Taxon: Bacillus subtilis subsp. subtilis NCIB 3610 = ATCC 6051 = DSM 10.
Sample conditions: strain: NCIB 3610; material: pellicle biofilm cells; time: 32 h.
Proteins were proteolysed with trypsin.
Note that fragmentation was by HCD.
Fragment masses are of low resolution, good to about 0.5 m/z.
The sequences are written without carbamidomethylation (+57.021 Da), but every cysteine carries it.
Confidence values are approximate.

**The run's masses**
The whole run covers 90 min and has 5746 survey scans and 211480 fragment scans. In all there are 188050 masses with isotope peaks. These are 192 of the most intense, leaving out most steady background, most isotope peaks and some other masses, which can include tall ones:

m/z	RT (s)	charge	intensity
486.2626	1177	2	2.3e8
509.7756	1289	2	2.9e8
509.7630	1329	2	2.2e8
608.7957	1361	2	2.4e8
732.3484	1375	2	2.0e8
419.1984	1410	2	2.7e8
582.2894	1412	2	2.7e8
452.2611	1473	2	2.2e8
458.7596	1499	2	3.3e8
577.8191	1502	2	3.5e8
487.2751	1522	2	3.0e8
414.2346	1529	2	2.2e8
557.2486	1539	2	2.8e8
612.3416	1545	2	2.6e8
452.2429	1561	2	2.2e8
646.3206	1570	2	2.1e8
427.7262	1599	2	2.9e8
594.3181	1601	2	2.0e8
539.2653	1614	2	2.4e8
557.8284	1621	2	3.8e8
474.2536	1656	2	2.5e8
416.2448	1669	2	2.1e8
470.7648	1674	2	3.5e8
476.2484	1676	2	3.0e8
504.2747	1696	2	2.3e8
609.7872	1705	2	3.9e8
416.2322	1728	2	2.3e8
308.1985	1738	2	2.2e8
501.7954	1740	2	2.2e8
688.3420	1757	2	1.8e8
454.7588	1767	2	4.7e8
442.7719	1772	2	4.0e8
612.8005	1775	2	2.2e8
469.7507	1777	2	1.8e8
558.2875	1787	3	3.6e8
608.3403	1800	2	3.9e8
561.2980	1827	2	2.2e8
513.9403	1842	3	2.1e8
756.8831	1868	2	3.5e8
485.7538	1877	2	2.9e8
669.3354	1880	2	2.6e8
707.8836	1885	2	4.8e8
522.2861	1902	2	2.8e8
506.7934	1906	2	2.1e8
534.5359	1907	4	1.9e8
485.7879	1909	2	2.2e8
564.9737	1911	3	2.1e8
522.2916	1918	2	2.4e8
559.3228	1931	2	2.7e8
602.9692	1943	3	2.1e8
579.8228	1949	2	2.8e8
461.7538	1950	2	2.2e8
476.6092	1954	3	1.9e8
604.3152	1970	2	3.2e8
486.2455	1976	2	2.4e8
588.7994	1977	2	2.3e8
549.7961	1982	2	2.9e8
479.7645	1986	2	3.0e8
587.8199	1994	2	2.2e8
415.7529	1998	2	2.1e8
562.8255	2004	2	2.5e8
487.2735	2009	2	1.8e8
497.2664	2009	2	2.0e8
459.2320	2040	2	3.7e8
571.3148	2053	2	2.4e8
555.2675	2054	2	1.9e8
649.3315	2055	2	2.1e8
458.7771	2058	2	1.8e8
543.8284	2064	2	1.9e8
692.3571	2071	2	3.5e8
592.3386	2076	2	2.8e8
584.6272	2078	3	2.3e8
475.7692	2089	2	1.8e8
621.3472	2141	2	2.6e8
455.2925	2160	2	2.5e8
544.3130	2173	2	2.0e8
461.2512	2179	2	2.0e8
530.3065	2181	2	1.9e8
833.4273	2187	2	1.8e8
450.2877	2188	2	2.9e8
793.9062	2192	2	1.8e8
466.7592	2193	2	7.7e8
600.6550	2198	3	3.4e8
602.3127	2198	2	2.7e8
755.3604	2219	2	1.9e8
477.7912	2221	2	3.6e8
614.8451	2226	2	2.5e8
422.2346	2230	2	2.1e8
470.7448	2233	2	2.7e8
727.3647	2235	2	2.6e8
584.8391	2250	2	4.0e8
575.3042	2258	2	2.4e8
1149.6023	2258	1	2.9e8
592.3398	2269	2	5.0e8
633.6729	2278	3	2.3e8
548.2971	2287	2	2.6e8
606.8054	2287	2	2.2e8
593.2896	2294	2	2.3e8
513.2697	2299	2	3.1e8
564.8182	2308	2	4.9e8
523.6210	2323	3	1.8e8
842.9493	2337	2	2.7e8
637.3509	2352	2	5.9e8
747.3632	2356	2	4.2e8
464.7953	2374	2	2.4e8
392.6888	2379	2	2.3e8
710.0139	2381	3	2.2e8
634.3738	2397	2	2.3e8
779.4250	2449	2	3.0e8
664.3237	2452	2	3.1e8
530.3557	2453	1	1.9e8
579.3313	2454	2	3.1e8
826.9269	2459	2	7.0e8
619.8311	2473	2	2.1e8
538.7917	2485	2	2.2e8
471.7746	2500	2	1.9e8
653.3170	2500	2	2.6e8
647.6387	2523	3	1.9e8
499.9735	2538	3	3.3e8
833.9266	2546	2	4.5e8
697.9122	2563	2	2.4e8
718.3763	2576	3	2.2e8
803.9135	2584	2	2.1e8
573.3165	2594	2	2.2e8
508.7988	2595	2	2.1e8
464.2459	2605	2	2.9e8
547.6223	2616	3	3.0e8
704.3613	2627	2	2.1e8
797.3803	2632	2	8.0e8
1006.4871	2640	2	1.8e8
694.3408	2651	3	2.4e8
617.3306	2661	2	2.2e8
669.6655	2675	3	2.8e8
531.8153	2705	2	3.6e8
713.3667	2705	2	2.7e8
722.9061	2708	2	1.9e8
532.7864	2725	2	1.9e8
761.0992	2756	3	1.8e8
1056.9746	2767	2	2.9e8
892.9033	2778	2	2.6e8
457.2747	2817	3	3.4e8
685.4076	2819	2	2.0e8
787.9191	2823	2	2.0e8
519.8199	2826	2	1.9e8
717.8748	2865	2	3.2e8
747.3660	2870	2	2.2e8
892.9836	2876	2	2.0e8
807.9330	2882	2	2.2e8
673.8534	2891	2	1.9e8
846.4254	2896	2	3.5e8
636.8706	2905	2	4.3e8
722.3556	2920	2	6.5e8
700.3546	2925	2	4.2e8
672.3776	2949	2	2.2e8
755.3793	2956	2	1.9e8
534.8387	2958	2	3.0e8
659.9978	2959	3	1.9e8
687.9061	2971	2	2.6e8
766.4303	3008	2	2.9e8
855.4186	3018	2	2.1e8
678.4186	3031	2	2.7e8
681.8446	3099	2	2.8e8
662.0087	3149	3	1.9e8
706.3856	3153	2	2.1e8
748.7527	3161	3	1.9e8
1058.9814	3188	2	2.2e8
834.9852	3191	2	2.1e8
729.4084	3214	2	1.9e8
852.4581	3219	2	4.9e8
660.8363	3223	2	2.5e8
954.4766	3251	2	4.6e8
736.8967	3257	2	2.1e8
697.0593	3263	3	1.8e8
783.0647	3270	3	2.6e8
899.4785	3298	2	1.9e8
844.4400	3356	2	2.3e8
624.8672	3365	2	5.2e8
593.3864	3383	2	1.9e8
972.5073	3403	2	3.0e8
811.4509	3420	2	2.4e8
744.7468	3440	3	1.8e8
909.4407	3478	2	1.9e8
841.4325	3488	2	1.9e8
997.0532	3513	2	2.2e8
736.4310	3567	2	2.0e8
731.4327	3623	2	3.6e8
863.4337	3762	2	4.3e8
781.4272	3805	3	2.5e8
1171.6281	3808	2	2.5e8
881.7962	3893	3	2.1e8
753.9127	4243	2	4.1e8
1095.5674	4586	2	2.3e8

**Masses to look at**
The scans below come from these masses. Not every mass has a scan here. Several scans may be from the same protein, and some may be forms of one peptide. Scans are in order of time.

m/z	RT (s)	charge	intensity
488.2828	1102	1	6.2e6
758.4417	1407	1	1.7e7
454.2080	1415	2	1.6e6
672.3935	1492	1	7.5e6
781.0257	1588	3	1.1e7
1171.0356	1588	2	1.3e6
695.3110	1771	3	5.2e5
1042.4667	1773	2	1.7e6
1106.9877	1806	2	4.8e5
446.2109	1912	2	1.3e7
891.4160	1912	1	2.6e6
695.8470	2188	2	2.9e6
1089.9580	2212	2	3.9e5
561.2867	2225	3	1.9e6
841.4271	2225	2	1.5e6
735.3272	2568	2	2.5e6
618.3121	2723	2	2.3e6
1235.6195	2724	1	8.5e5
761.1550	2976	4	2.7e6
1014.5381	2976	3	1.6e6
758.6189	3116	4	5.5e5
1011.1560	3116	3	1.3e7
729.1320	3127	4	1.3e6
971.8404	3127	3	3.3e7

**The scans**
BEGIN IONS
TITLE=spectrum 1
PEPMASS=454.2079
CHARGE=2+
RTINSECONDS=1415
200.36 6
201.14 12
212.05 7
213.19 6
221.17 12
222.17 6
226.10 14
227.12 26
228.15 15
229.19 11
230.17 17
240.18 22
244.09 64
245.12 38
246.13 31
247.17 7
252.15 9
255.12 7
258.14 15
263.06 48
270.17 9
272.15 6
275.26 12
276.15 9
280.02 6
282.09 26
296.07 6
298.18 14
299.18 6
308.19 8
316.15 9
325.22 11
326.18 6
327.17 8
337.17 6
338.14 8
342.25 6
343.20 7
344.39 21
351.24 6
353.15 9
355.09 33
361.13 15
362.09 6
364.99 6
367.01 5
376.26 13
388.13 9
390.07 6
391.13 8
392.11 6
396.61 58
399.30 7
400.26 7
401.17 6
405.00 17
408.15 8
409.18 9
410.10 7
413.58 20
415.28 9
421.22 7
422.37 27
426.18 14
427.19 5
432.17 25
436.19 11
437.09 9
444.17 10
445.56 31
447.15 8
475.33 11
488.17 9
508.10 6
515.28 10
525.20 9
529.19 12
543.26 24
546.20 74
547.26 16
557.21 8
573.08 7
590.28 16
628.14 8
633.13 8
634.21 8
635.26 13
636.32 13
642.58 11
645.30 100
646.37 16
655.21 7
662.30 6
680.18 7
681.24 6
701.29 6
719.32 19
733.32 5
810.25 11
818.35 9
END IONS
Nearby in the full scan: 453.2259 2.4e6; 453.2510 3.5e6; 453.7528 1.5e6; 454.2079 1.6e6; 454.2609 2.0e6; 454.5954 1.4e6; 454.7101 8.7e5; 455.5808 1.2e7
Peaks accounted for: y2 +WR = 361.13, y3 +A = 432.17, y4 +N = 546.20, y5 +V = 645.30, y6^2 +M[Oxidation] = 396.61, b2 +DM[Oxidation] = 263.06, b6 = 733.32, y2-18 = 343.20, b5-18 or y4-17 = 529.19, precursor-18^2 = 445.56, y5 iso1 = 646.37
Ranking:
  DM[Oxidation]VNAWR [99%]
Source protein: Bacillopeptidase F (bpr, P16397)

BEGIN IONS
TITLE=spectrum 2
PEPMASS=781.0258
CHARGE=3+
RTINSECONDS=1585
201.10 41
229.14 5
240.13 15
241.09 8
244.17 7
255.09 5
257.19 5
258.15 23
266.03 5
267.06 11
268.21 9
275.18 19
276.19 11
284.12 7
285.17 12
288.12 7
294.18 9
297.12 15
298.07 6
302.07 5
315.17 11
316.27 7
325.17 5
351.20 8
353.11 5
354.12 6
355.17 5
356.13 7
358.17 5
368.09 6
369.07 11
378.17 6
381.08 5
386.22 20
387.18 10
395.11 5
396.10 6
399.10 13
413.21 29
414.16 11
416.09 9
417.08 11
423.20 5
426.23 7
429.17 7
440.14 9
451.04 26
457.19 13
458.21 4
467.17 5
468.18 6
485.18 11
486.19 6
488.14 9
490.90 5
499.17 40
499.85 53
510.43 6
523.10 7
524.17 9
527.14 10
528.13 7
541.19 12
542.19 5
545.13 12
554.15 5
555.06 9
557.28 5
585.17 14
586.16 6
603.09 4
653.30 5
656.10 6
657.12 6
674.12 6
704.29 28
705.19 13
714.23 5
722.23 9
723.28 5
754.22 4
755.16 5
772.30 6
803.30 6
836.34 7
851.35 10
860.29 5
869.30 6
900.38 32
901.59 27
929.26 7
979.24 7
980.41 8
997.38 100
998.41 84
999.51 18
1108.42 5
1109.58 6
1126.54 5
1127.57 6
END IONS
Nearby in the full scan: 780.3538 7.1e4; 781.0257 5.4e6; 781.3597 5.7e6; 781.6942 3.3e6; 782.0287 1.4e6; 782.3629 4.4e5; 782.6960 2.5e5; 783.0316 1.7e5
Peaks accounted for: y3 +HEK = 413.21, y4 +Q = 541.19, y5 +Y = 704.29, y6 +V = 803.30, y7 +P = 900.38, y8 +P = 997.38, y8^2 = 499.17, y9 +E = 1126.54, b2 +AE = 201.10, b4 +GQ = 386.22, b5 +V = 485.18, y4-17 = 524.17, y8-17 = 980.41, b3-18 = 240.13, b4-18 = 368.09, b4-17 = 369.07, b5-18 = 467.17, b5-17 = 468.18, b3 or y2-18 = 258.15, a5 or y11^3 = 457.19, y3 iso1 = 414.16, y4 iso1 = 542.19, y5 iso1 = 705.19
Ranking:
  AEGQVSVEGDDQEPPVYQHEK [99%]
Source protein: Bacillopeptidase F (bpr, P16397)

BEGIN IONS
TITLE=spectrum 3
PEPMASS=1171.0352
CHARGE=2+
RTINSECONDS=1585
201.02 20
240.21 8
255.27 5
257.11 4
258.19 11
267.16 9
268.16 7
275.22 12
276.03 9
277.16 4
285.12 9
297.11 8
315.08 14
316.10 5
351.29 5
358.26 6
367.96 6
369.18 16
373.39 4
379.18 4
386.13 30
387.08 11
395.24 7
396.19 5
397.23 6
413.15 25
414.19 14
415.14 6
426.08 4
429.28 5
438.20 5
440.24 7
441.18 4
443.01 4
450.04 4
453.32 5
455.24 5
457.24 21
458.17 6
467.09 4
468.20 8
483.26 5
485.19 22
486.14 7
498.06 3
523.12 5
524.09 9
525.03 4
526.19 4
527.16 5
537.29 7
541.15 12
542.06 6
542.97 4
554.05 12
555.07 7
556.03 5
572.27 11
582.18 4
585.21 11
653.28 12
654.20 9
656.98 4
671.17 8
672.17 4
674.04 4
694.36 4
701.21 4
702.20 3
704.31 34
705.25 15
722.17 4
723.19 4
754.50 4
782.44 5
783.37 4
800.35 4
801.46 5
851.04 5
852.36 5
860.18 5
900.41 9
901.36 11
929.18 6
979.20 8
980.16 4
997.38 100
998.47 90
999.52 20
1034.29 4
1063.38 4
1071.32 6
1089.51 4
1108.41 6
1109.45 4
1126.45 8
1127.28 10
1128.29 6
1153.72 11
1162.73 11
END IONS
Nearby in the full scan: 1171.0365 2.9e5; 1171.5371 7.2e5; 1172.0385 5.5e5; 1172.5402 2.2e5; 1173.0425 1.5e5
The same neutral mass as scan 2, at another charge and at about the same time. The peaks in common include scan 2's b2, b4, b5, y3, y4, y5, y7 and y8.
Peaks accounted for: y3 +HEK = 413.15, y4 +Q = 541.15, y5 +Y = 704.31, y7 +PV = 900.41, y8 +P = 997.38, b2 +AE = 201.02, b4 +GQ = 386.13, b5 +V = 485.19, b6 +S = 572.27, b8 +VE = 800.35, y3-18 = 395.24, b4-17 = 369.18, b5-18 = 467.09, b5-17 = 468.20, b7-18 = 653.28, a5 = 457.24, b3 or y2-18 = 258.19, b4 iso1 = 387.08, b5 iso1 = 486.14, y5 iso1 = 705.25
Ranking:
  AEGQVSVEGDDQEPPVYQHEK [99%]
Source protein: Bacillopeptidase F (bpr, P16397)

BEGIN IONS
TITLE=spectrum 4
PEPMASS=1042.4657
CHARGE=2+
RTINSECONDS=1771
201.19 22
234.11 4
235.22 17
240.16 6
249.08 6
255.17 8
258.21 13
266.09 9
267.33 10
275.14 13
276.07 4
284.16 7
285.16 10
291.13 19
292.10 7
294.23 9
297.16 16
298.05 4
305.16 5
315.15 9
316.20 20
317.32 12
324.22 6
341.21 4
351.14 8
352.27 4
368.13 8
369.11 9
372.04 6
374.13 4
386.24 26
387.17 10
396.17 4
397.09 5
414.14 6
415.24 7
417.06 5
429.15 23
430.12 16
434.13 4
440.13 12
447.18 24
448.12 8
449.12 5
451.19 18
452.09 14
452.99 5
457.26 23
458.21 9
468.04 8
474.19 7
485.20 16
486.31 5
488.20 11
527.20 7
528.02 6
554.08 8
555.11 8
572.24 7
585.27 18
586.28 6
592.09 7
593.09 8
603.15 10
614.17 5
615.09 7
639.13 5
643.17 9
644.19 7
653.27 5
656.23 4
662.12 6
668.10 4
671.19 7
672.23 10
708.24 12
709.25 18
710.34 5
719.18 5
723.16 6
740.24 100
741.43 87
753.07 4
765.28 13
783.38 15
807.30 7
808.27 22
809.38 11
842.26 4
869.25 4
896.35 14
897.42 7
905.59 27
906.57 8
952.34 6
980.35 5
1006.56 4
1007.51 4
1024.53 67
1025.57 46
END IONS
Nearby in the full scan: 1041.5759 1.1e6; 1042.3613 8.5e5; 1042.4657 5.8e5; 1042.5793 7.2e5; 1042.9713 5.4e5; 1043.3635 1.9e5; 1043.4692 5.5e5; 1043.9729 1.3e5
Against scan 2, the neutral mass is about 257.14 Da lighter. The peaks in common include that scan's b2, b4 and b5. Moved by the same mass: scan 2's y4 to 284.16 (y2 here), y5 to 447.18 (y3 here), y8 to 740.24 (y6 here).
Peaks accounted for: y2 +QH = 284.16, y3 +Y = 447.18, y6 +PPV = 740.24, b2 +AE = 201.19, b3 +G = 258.21, b4 +Q = 386.24, b5 +V = 485.20, b6 +S = 572.24, y2-18 = 266.09, y3-18 = 429.15, b3-18 = 240.16, b4-18 = 368.13, b4-17 = 369.11, b7-18 = 653.27, b8-17 = 783.38, a5 = 457.26, y3 iso1 = 448.12, b5 iso1 = 486.31
Ranking:
  AEGQVSVEGDDQEPPVYQH [99%]
Source protein: Bacillopeptidase F (bpr, P16397)

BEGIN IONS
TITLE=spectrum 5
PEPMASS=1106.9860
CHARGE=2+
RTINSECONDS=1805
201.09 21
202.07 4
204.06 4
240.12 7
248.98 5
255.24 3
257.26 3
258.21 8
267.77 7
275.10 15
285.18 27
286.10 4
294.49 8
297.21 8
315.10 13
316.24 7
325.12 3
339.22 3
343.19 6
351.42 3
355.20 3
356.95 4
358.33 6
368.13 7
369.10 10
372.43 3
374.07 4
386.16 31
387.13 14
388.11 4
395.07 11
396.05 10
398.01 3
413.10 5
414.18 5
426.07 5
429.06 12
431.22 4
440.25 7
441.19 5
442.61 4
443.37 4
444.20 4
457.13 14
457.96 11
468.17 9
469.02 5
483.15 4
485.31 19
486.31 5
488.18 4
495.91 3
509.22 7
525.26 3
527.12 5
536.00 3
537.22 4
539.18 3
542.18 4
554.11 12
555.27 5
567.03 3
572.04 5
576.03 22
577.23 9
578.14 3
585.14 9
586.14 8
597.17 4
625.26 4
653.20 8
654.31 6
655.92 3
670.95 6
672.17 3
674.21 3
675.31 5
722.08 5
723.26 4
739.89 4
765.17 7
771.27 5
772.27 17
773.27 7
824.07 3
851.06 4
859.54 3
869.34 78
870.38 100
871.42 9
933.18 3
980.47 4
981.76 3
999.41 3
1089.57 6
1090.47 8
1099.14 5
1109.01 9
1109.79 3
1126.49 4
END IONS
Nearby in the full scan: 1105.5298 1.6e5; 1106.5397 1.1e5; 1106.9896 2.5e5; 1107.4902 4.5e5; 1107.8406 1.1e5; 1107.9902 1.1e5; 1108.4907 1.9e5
Relative to scan 2, this peptide measures about 128.10 Da lighter. Shared peaks include scan 2's b2, b4 and b5. Moved by the same mass: scan 2's y3 to 285.18 (y2 here), y4 to 413.10 (y3 here), y5 to 576.03 (y4 here), y6 to 675.31 (y5 here), y7 to 772.27 (y6 here).
Peaks accounted for: y2 +HE = 285.18, y3 +Q = 413.10, y4 +Y = 576.03, y5 +V = 675.31, y6 +P = 772.27, y7 +P = 869.34, y9 +QE = 1126.49, b2 +AE = 201.09, b3 +G = 258.21, b4 +Q = 386.16, b5 +V = 485.31, y3-18 = 395.07, y8-18 = 980.47, b3-18 = 240.12, b4-18 = 368.13, b4-17 = 369.10, b5-17 = 468.17, b6-18 = 554.11, a5 = 457.13, b5 iso1 = 486.31, y4 iso1 = 577.23, y6 iso1 = 773.27
Ranking:
  AEGQVSVEGDDQEPPVYQHE [99%]
Source protein: Bacillopeptidase F (bpr, P16397)

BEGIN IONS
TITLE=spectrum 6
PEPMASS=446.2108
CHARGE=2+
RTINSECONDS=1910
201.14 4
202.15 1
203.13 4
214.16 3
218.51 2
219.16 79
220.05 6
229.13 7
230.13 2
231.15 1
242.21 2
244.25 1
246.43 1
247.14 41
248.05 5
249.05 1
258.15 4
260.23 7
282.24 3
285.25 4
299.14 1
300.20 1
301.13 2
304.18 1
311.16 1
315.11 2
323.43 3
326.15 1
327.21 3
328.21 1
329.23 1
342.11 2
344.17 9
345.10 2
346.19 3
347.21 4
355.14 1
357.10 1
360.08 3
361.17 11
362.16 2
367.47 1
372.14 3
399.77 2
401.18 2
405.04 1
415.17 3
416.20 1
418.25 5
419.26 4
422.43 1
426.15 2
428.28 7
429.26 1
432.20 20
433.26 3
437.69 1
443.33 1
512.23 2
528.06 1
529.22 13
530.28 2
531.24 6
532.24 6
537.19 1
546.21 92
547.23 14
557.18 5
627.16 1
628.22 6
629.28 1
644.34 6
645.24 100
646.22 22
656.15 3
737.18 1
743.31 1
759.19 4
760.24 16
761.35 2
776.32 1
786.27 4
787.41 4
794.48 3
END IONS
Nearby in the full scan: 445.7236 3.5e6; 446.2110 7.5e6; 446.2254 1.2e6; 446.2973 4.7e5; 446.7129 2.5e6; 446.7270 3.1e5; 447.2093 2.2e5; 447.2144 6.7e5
Compared with scan 1, this peptide measures about 15.99 Da lighter. Shared peaks include scan 1's y2, y3, y4 and y5. Moved by the same mass: scan 1's b2 to 247.14.
Peaks accounted for: y2 +WR = 361.17, y3 +A = 432.20, y4 +N = 546.21, y5 +V = 645.24, b2 +DM = 247.14, b3 +V = 346.19, b5 +NA = 531.24, y2-17 = 344.17, y3-17 = 415.17, y4-17 = 529.22, b2-18 = 229.13, a2 = 219.16, y2 iso1 = 362.16, y3-17 iso1 = 416.20, y3 iso1 = 433.26, y4-17 iso1 = 530.28, y4 iso1 = 547.23, y5 iso1 = 646.22
Ranking:
  DMVNAWR [99%]
Source protein: Bacillopeptidase F (bpr, P16397)

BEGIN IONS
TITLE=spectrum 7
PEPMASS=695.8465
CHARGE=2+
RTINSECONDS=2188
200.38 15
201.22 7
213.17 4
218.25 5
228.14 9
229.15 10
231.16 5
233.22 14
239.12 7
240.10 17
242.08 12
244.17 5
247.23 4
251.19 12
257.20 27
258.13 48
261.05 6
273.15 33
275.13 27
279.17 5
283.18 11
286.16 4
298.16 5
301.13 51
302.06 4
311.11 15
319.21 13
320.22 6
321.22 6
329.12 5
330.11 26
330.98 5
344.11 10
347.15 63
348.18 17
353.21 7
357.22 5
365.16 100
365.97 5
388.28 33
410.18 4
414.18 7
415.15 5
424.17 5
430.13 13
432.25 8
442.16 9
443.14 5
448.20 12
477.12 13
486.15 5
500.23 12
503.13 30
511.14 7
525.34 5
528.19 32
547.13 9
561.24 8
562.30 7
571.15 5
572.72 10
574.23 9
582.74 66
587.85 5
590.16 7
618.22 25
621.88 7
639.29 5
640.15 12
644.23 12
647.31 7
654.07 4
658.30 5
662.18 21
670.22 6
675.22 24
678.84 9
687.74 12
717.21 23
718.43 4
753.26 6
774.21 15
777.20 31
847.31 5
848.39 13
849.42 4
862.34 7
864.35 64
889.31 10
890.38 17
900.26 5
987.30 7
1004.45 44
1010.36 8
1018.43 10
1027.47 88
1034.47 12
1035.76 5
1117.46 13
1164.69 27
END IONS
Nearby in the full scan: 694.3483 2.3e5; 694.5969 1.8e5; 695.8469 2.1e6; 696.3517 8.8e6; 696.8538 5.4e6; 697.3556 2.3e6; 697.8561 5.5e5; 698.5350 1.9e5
Peaks accounted for: y2 +AK = 218.25, y3 +T = 319.21, y4 +I = 432.25, y5 +E = 561.24, y6 +T = 662.18, y7 +W = 848.39, y9 +GE = 1034.47, b2 +LD = 229.15, b3 +Q = 357.22, b5-18 = 525.34, a3 = 329.12, y7 iso1 = 849.42
Ranking:
  LDQGEWTEITAK [90%]
Source protein: Bacillopeptidase F (bpr, P16397)

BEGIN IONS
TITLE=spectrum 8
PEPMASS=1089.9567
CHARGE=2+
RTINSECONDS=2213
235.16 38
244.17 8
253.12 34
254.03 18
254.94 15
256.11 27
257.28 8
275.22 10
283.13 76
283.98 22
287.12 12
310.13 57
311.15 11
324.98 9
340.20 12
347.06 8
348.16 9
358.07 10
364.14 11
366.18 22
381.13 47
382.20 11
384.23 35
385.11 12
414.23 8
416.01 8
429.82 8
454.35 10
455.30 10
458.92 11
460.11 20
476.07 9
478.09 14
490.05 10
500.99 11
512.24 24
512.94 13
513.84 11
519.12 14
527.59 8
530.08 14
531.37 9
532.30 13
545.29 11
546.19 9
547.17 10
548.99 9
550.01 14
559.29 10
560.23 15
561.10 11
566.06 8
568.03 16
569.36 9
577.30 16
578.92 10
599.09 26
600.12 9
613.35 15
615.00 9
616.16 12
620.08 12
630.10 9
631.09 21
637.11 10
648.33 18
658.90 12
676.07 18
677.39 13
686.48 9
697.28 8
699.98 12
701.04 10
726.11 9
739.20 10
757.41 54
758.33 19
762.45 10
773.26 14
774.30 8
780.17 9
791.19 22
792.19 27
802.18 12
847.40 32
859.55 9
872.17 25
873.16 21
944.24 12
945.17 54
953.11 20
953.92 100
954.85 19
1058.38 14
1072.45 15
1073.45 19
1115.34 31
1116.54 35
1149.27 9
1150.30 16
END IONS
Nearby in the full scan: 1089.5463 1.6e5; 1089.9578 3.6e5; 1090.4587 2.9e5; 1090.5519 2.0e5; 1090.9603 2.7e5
Peaks accounted for: y2 +PH = 253.12, y3 +G = 310.13, y4 +A = 381.13, y5 +M = 512.24, y6 +S = 599.09, y8 +GT = 757.41, y9 +D = 872.17, y10 +W = 1058.38, y11 +G = 1115.34, y2-18 = 235.16, b3-18 = 256.11, y4 iso1 = 382.20, y6 iso1 = 600.12, y8 iso1 = 758.33
Ranking:
  SSVPGQTYEDGWDGTSMAGPH [99%]
Source protein: Bacillopeptidase F (bpr, P16397)

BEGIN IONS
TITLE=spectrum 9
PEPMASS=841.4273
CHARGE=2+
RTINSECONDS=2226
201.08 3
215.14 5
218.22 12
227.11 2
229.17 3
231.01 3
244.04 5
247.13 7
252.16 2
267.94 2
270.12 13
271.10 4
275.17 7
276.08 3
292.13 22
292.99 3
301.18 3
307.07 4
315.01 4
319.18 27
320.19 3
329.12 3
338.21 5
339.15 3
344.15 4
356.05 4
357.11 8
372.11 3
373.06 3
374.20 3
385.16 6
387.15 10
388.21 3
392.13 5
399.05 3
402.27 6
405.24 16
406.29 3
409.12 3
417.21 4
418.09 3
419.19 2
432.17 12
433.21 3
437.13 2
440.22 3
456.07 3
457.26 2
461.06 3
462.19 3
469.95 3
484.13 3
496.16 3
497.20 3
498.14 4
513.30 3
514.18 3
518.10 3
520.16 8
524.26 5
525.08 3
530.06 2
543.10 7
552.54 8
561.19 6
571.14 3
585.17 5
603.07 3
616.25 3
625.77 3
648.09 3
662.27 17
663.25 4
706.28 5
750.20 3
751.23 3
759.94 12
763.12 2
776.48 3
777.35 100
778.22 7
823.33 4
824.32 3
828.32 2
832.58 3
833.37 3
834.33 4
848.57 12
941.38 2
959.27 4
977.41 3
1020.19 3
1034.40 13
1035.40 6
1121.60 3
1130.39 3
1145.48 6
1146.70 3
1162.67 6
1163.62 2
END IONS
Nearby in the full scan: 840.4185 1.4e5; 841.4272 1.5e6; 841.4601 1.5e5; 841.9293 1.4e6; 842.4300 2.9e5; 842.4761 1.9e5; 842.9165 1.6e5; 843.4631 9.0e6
Relative to scan 7, this peptide measures about 291.16 Da heavier. Recurring here: scan 7's y2, y3, y4, y6, y7 and y9. Moved by the same mass: that scan's b2 to 520.16 (b4 here).
Peaks accounted for: y2 +AK = 218.22, y3 +T = 319.18, y4 +I = 432.17, y6 +TE = 662.27, y7 +W = 848.57, y8 +E = 977.41, y9 +G = 1034.40, y13^2 = 759.94, b2 +YK = 292.13, b3 +L = 405.24, b4 +D = 520.16, b7 +QGE = 834.33, b9 +WT = 1121.60, y3-18 = 301.18, b2-17 = 275.17, b3-18 = 387.15, b3 iso1 = 406.29, y4 iso1 = 433.21, y6 iso1 = 663.25, y9 iso1 = 1035.40
Ranking:
  YKLDQGEWTEITAK [99%]
Source protein: Bacillopeptidase F (bpr, P16397)

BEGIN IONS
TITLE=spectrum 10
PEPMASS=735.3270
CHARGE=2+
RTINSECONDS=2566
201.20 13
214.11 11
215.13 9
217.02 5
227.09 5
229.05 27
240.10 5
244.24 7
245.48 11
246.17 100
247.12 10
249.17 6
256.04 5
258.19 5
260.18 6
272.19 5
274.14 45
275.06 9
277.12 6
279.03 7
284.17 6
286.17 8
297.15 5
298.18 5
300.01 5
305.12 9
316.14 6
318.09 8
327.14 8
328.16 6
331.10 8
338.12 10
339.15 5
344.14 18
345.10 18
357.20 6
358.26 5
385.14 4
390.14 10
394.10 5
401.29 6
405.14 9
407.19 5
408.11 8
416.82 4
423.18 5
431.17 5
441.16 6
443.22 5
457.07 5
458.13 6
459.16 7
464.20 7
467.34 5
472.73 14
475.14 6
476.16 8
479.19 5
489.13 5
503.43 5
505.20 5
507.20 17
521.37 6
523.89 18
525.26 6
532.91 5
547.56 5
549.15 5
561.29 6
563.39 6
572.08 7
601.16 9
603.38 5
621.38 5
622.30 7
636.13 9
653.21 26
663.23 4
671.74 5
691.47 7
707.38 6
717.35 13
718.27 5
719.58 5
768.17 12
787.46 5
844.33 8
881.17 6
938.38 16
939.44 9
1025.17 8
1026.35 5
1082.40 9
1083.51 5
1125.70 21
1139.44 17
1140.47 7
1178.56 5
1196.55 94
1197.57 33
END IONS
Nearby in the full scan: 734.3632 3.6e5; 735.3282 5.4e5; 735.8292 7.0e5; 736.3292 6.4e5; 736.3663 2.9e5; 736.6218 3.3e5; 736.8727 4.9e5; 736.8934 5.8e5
Peaks accounted for: y2 +YR = 338.12, y4 +EW = 653.21, y5 +D = 768.17, y7 +GL = 938.38, y8 +S = 1025.17, y9 +G = 1082.40, y10 +G = 1139.44, y11 +G = 1196.55, b2 +SW = 274.14, b3 +G = 331.10, y3-17 = 507.20, y4-17 = 636.13, y11-18 = 1178.56, b2-18 = 256.04, a2 = 246.17, y7 iso1 = 939.44, y8 iso1 = 1026.35, y9 iso1 = 1083.51, y10 iso1 = 1140.47, y11 iso1 = 1197.57
Ranking:
  SWGGGSGLDEWYR [99%]
Source protein: Bacillopeptidase F (bpr, P16397)

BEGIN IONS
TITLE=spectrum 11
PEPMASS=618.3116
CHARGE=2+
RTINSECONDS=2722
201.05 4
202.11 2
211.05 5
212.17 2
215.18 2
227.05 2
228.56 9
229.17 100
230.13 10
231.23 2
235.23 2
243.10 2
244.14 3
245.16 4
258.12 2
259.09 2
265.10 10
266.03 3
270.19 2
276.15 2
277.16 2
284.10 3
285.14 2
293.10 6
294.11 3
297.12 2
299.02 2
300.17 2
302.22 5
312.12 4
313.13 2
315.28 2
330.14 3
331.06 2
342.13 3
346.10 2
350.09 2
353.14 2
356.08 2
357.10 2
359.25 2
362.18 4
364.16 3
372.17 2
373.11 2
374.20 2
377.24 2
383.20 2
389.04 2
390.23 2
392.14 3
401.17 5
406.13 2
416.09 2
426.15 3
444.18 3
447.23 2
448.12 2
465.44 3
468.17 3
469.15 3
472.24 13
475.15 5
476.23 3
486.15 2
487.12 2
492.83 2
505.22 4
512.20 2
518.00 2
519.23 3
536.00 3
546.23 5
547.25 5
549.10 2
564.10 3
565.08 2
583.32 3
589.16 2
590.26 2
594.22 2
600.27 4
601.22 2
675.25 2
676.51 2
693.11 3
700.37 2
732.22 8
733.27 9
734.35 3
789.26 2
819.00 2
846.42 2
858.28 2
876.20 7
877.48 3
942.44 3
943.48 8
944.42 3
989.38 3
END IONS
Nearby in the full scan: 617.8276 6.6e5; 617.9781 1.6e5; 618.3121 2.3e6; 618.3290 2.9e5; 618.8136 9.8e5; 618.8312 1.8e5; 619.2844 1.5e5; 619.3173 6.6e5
Peaks accounted for: y2 +PL = 229.17, y3 +L = 342.13, b2 +VT = 201.05, b3 +E = 330.14, b4 +A = 401.17, b5 +Y = 564.10, y2-18 = 211.05, b3-18 = 312.12, b5-18 = 546.23, b6-18 = 675.25, b7-18 = 732.22, b7-17 = 733.27, b8-18 = 789.26, b10-18 = 989.38, a3 = 302.22, b7-17 iso1 = 734.35
Ranking:
  VTEAYEGGSLPL [99%]
Source protein: Bacillopeptidase F (bpr, P16397)

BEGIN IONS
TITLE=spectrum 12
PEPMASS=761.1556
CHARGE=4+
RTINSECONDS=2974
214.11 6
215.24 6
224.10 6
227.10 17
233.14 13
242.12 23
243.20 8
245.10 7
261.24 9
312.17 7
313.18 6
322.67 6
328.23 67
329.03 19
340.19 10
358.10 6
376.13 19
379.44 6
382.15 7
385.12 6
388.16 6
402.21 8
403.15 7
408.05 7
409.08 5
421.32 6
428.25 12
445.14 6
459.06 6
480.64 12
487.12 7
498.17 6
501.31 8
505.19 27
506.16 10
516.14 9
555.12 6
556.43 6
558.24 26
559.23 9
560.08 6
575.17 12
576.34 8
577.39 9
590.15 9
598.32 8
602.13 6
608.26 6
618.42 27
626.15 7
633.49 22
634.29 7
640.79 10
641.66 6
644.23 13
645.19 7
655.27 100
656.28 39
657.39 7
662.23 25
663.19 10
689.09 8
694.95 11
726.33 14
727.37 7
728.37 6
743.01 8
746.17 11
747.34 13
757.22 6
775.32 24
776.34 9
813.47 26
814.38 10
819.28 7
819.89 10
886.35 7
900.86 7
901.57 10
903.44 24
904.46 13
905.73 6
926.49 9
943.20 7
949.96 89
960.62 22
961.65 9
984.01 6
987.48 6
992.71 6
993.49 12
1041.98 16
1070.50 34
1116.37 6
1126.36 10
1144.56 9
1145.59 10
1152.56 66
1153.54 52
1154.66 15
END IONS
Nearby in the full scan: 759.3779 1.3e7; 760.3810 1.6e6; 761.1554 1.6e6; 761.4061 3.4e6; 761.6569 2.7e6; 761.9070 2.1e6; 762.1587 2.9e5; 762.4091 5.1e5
Peaks accounted for: y3 +NIR = 402.21, y4 +V = 501.31, y5 +G = 558.24, y6 +P = 655.27, y6^2 = 328.23, y7 +A = 726.33, y8 +S = 813.47, y9 +I = 926.49, y11 +PE = 1152.56, y12^2 +K = 640.79, y15^2 +DEI = 819.89, y16^2 +Y = 900.86, y17^2 +P = 949.96, y18^2 +S = 993.49, y19^2 +P = 1041.98, y19^3 = 694.95, y20^2 +G = 1070.50, b2 +KL = 242.12, b4 +AD = 428.25, b5 +F = 575.17, b6 +S = 662.23, b7 +L = 775.32, b7^2 = 388.16, b8 +Q = 903.44, b9^2 +G = 480.64, b11 +PS = 1144.56, y3-17 = 385.12, b2-18 = 224.10, b6-18 = 644.23, b8-17 = 886.35, a2 = 214.11, a7 = 747.34, y5 iso1 = 559.23, y6 iso1 = 656.28, b6 iso1 = 663.19, y7 iso1 = 727.37, b7 iso1 = 776.34, y8 iso1 = 814.38, b8 iso1 = 904.46, y11 iso1 = 1153.54
Ranking:
  KLADFSLQGPSPYDEIKPEISAPGVNIR [99%]
Source protein: Bacillopeptidase F (bpr, P16397)

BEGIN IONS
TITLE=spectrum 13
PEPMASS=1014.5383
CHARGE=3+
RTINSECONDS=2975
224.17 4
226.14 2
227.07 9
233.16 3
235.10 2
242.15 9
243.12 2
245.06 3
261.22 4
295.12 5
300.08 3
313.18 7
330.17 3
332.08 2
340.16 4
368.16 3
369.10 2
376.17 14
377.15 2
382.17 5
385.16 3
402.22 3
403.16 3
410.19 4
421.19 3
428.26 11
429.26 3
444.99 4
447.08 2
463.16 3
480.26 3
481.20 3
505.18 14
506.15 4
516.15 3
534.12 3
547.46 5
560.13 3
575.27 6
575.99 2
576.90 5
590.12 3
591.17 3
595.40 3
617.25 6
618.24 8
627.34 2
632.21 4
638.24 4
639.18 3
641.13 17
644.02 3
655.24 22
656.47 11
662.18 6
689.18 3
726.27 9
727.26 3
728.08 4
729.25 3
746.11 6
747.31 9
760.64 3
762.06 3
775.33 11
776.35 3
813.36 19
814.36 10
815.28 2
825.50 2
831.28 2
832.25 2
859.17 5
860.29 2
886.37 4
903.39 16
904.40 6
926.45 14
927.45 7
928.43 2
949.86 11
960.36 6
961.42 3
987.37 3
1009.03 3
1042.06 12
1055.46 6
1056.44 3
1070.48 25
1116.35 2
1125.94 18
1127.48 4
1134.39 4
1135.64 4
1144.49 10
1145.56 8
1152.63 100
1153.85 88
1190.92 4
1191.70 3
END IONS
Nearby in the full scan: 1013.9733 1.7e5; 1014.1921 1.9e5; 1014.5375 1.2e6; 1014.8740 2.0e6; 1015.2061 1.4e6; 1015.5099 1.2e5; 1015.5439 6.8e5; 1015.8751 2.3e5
The same neutral mass as scan 12, in a different charge state and at about the same time. The peaks in common include that scan's y6, y7, y8, y9, y11, y12^2, y17^2 and y20^2.
Peaks accounted for: y3 +NIR = 402.22, y6 +PGV = 655.24, y7 +A = 726.27, y8 +S = 813.36, y9 +I = 926.45, y10 +E = 1055.46, y11 +P = 1152.63, y12^2 +K = 641.13, y17^2 = 949.86, y20^2 +GPS = 1070.48, b2 +KL = 242.15, b3 +A = 313.18, b4 +D = 428.26, b5 +F = 575.27, b7 +SL = 775.33, b8 +Q = 903.39, b9 +G = 960.36, b11 +PS = 1144.49, y3-17 = 385.16, b3-18 = 295.12, b4-18 = 410.19, b8-17 = 886.37, b11-17 = 1127.48, a7 = 747.31, b4 iso1 = 429.26, y7 iso1 = 727.26, b7 iso1 = 776.35, y8 iso1 = 814.36, b8 iso1 = 904.40, y9 iso1 = 927.45, b9 iso1 = 961.42, y10 iso1 = 1056.44, b11 iso1 = 1145.56
Ranking:
  KLADFSLQGPSPYDEIKPEISAPGVNIR [99%]
Source protein: Bacillopeptidase F (bpr, P16397)

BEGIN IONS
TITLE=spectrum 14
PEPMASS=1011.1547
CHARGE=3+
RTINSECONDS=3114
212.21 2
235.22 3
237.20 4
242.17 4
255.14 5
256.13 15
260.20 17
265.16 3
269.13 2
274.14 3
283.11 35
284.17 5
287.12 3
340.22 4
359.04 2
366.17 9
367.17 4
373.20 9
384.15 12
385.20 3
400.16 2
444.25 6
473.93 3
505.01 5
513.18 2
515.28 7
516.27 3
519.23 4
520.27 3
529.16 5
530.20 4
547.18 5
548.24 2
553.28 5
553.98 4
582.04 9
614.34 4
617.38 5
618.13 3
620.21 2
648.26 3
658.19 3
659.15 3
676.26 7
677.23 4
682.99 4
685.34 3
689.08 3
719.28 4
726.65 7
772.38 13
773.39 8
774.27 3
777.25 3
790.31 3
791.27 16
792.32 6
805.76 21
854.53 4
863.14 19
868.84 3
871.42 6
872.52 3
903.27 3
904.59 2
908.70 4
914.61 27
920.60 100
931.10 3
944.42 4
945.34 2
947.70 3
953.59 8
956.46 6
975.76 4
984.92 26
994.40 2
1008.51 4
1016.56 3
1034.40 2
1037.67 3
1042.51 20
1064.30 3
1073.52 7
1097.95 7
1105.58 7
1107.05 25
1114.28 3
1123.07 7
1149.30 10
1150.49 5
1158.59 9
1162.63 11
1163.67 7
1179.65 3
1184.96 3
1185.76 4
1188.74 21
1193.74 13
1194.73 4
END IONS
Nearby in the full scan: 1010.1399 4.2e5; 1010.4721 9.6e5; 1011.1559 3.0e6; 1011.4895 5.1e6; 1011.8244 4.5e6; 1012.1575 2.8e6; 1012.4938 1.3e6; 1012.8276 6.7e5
Peaks accounted for: y2 +LK = 260.20, y3 +L = 373.20, y4 +A = 444.25, y5 +A = 515.28, y6 +V = 614.34, y7 +A = 685.34, y8 +S = 772.38, y9 +V = 871.42, y10 +H = 1008.51, y11 +P = 1105.58, y12 +G = 1162.63, y12^2 = 582.04, y17^2 = 805.76, y18^2 +D = 863.14, y20^2 +GW = 984.92, y21^2 +D = 1042.51, y27^3 = 920.60, b3 +SSV = 274.14, b10 = 1064.30, b15^2 = 791.27, b3-18 = 256.13, y5 iso1 = 516.27, y8 iso1 = 773.39, y9 iso1 = 872.52, y12 iso1 = 1163.67
Ranking:
  SSVPGQTYEDGWDGTSMAGPHVSAVAALLK [99%]
Source protein: Bacillopeptidase F (bpr, P16397)

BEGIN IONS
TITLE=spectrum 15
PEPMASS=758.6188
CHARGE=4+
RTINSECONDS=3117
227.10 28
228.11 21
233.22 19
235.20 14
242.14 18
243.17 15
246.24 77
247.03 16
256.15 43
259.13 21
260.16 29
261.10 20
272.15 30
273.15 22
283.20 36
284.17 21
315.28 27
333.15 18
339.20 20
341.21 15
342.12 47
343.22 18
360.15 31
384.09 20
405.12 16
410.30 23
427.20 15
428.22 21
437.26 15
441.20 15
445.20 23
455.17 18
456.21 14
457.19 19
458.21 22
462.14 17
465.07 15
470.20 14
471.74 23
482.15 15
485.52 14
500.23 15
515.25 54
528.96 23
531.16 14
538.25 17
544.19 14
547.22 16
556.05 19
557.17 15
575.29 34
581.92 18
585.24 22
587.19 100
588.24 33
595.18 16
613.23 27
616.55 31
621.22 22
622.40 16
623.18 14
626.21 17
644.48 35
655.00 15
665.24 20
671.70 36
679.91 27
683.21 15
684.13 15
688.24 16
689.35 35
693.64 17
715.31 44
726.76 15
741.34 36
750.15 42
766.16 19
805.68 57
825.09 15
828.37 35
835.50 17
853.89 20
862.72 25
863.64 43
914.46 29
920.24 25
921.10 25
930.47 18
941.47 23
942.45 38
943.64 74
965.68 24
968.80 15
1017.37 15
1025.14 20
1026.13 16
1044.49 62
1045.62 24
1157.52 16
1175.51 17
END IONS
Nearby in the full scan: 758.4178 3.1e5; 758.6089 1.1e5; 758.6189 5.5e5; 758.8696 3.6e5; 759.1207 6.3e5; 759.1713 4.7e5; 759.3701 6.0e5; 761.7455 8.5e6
The same neutral mass as scan 14, in a different charge state and at about the same time. The peaks in common include scan 14's y2, y5 and y17^2.
Peaks accounted for: y2 +LK = 260.16, y5 +AAL = 515.25, y17^2 = 805.68, b5 = 428.22, b3-18 = 256.15, b6-18 = 538.25, a3 = 246.24
Ranking:
  SSVPGQTYEDGWDGTSMAGPHVSAVAALLK [90%]
Source protein: Bacillopeptidase F (bpr, P16397)

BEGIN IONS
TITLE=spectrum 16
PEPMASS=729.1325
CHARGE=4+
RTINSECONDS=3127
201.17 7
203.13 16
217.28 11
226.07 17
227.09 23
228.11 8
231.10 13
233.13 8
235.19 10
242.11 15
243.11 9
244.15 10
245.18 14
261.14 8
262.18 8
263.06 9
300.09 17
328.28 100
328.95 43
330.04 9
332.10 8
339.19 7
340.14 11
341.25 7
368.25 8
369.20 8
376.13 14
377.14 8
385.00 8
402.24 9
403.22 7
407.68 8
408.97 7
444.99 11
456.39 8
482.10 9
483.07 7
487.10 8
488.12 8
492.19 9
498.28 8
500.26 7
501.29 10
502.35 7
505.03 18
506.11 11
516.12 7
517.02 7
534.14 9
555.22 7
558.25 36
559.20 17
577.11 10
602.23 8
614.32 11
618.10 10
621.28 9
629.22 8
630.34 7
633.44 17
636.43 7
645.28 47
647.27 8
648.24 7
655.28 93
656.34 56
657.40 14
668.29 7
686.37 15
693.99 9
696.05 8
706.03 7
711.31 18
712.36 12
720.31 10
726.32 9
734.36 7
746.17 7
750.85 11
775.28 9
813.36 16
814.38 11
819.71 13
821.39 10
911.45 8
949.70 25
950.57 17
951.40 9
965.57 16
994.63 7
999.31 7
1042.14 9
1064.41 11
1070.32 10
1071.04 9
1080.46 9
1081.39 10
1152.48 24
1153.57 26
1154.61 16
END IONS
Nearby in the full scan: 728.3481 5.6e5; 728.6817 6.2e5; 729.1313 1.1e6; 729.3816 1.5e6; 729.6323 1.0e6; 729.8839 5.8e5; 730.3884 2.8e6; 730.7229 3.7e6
Compared with scan 13, the neutral mass is about 128.09 Da lighter. Recurring here: that scan's y3, y6, y7, y8, y11, y17^2 and y20^2. Shifted by that mass: scan 13's b4 to 300.09 (b3 here), b7 to 647.27 (b6 here), b8 to 775.28 (b7 here).
Peaks accounted for: y3 +NIR = 402.24, y4 +V = 501.29, y5 +G = 558.25, y6 +P = 655.28, y6^2 = 328.28, y7 +A = 726.32, y8 +S = 813.36, y11 +PEI = 1152.48, y15^2 = 819.71, y17^2 +PY = 949.70, y20^2 +GPS = 1070.32, b3 +LAD = 300.09, b5 +FS = 534.14, b6 +L = 647.27, b7 +Q = 775.28, b18^2 = 994.63, b5-18 = 516.12, b6-18 = 629.22, b9-18 = 911.45, b10-17 = 999.31, y5 iso1 = 559.20
Ranking:
  LADFSLQGPSPYDEIKPEISAPGVNIR [99%]
Source protein: Bacillopeptidase F (bpr, P16397)

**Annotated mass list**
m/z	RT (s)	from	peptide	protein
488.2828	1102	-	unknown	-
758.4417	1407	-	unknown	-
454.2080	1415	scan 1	DM[Oxidation]VNAWR	bpr
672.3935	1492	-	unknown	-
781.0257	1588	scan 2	AEGQVSVEGDDQEPPVYQHEK	bpr
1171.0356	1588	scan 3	AEGQVSVEGDDQEPPVYQHEK	bpr
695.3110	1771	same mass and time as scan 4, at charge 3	AEGQVSVEGDDQEPPVYQH	bpr
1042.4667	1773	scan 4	AEGQVSVEGDDQEPPVYQH	bpr
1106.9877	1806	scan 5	AEGQVSVEGDDQEPPVYQHE	bpr
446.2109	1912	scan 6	DMVNAWR	bpr
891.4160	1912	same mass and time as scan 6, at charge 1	DMVNAWR	bpr
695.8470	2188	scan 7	LDQGEWTEITAK	bpr
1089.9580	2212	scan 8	SSVPGQTYEDGWDGTSMAGPH	bpr
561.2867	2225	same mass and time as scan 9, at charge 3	YKLDQGEWTEITAK	bpr
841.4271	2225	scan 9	YKLDQGEWTEITAK	bpr
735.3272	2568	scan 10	SWGGGSGLDEWYR	bpr
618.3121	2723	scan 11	VTEAYEGGSLPL	bpr
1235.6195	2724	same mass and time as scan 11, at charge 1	VTEAYEGGSLPL	bpr
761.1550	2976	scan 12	KLADFSLQGPSPYDEIKPEISAPGVNIR	bpr
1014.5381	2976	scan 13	KLADFSLQGPSPYDEIKPEISAPGVNIR	bpr
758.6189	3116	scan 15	SSVPGQTYEDGWDGTSMAGPHVSAVAALLK	bpr
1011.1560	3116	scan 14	SSVPGQTYEDGWDGTSMAGPHVSAVAALLK	bpr
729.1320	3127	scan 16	LADFSLQGPSPYDEIKPEISAPGVNIR	bpr
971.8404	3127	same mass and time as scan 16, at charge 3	LADFSLQGPSPYDEIKPEISAPGVNIR	bpr

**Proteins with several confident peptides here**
- Scans 1, 2, 3, 4, 5, 6, 7, 8, 9, 10, 11, 12, 13, 14, 15 and 16: 12 peptides of Bacillopeptidase F (bpr, P16397). These scans cover residues 346-365, 409-466, 522-554 and 571-584 of its 1433 residues.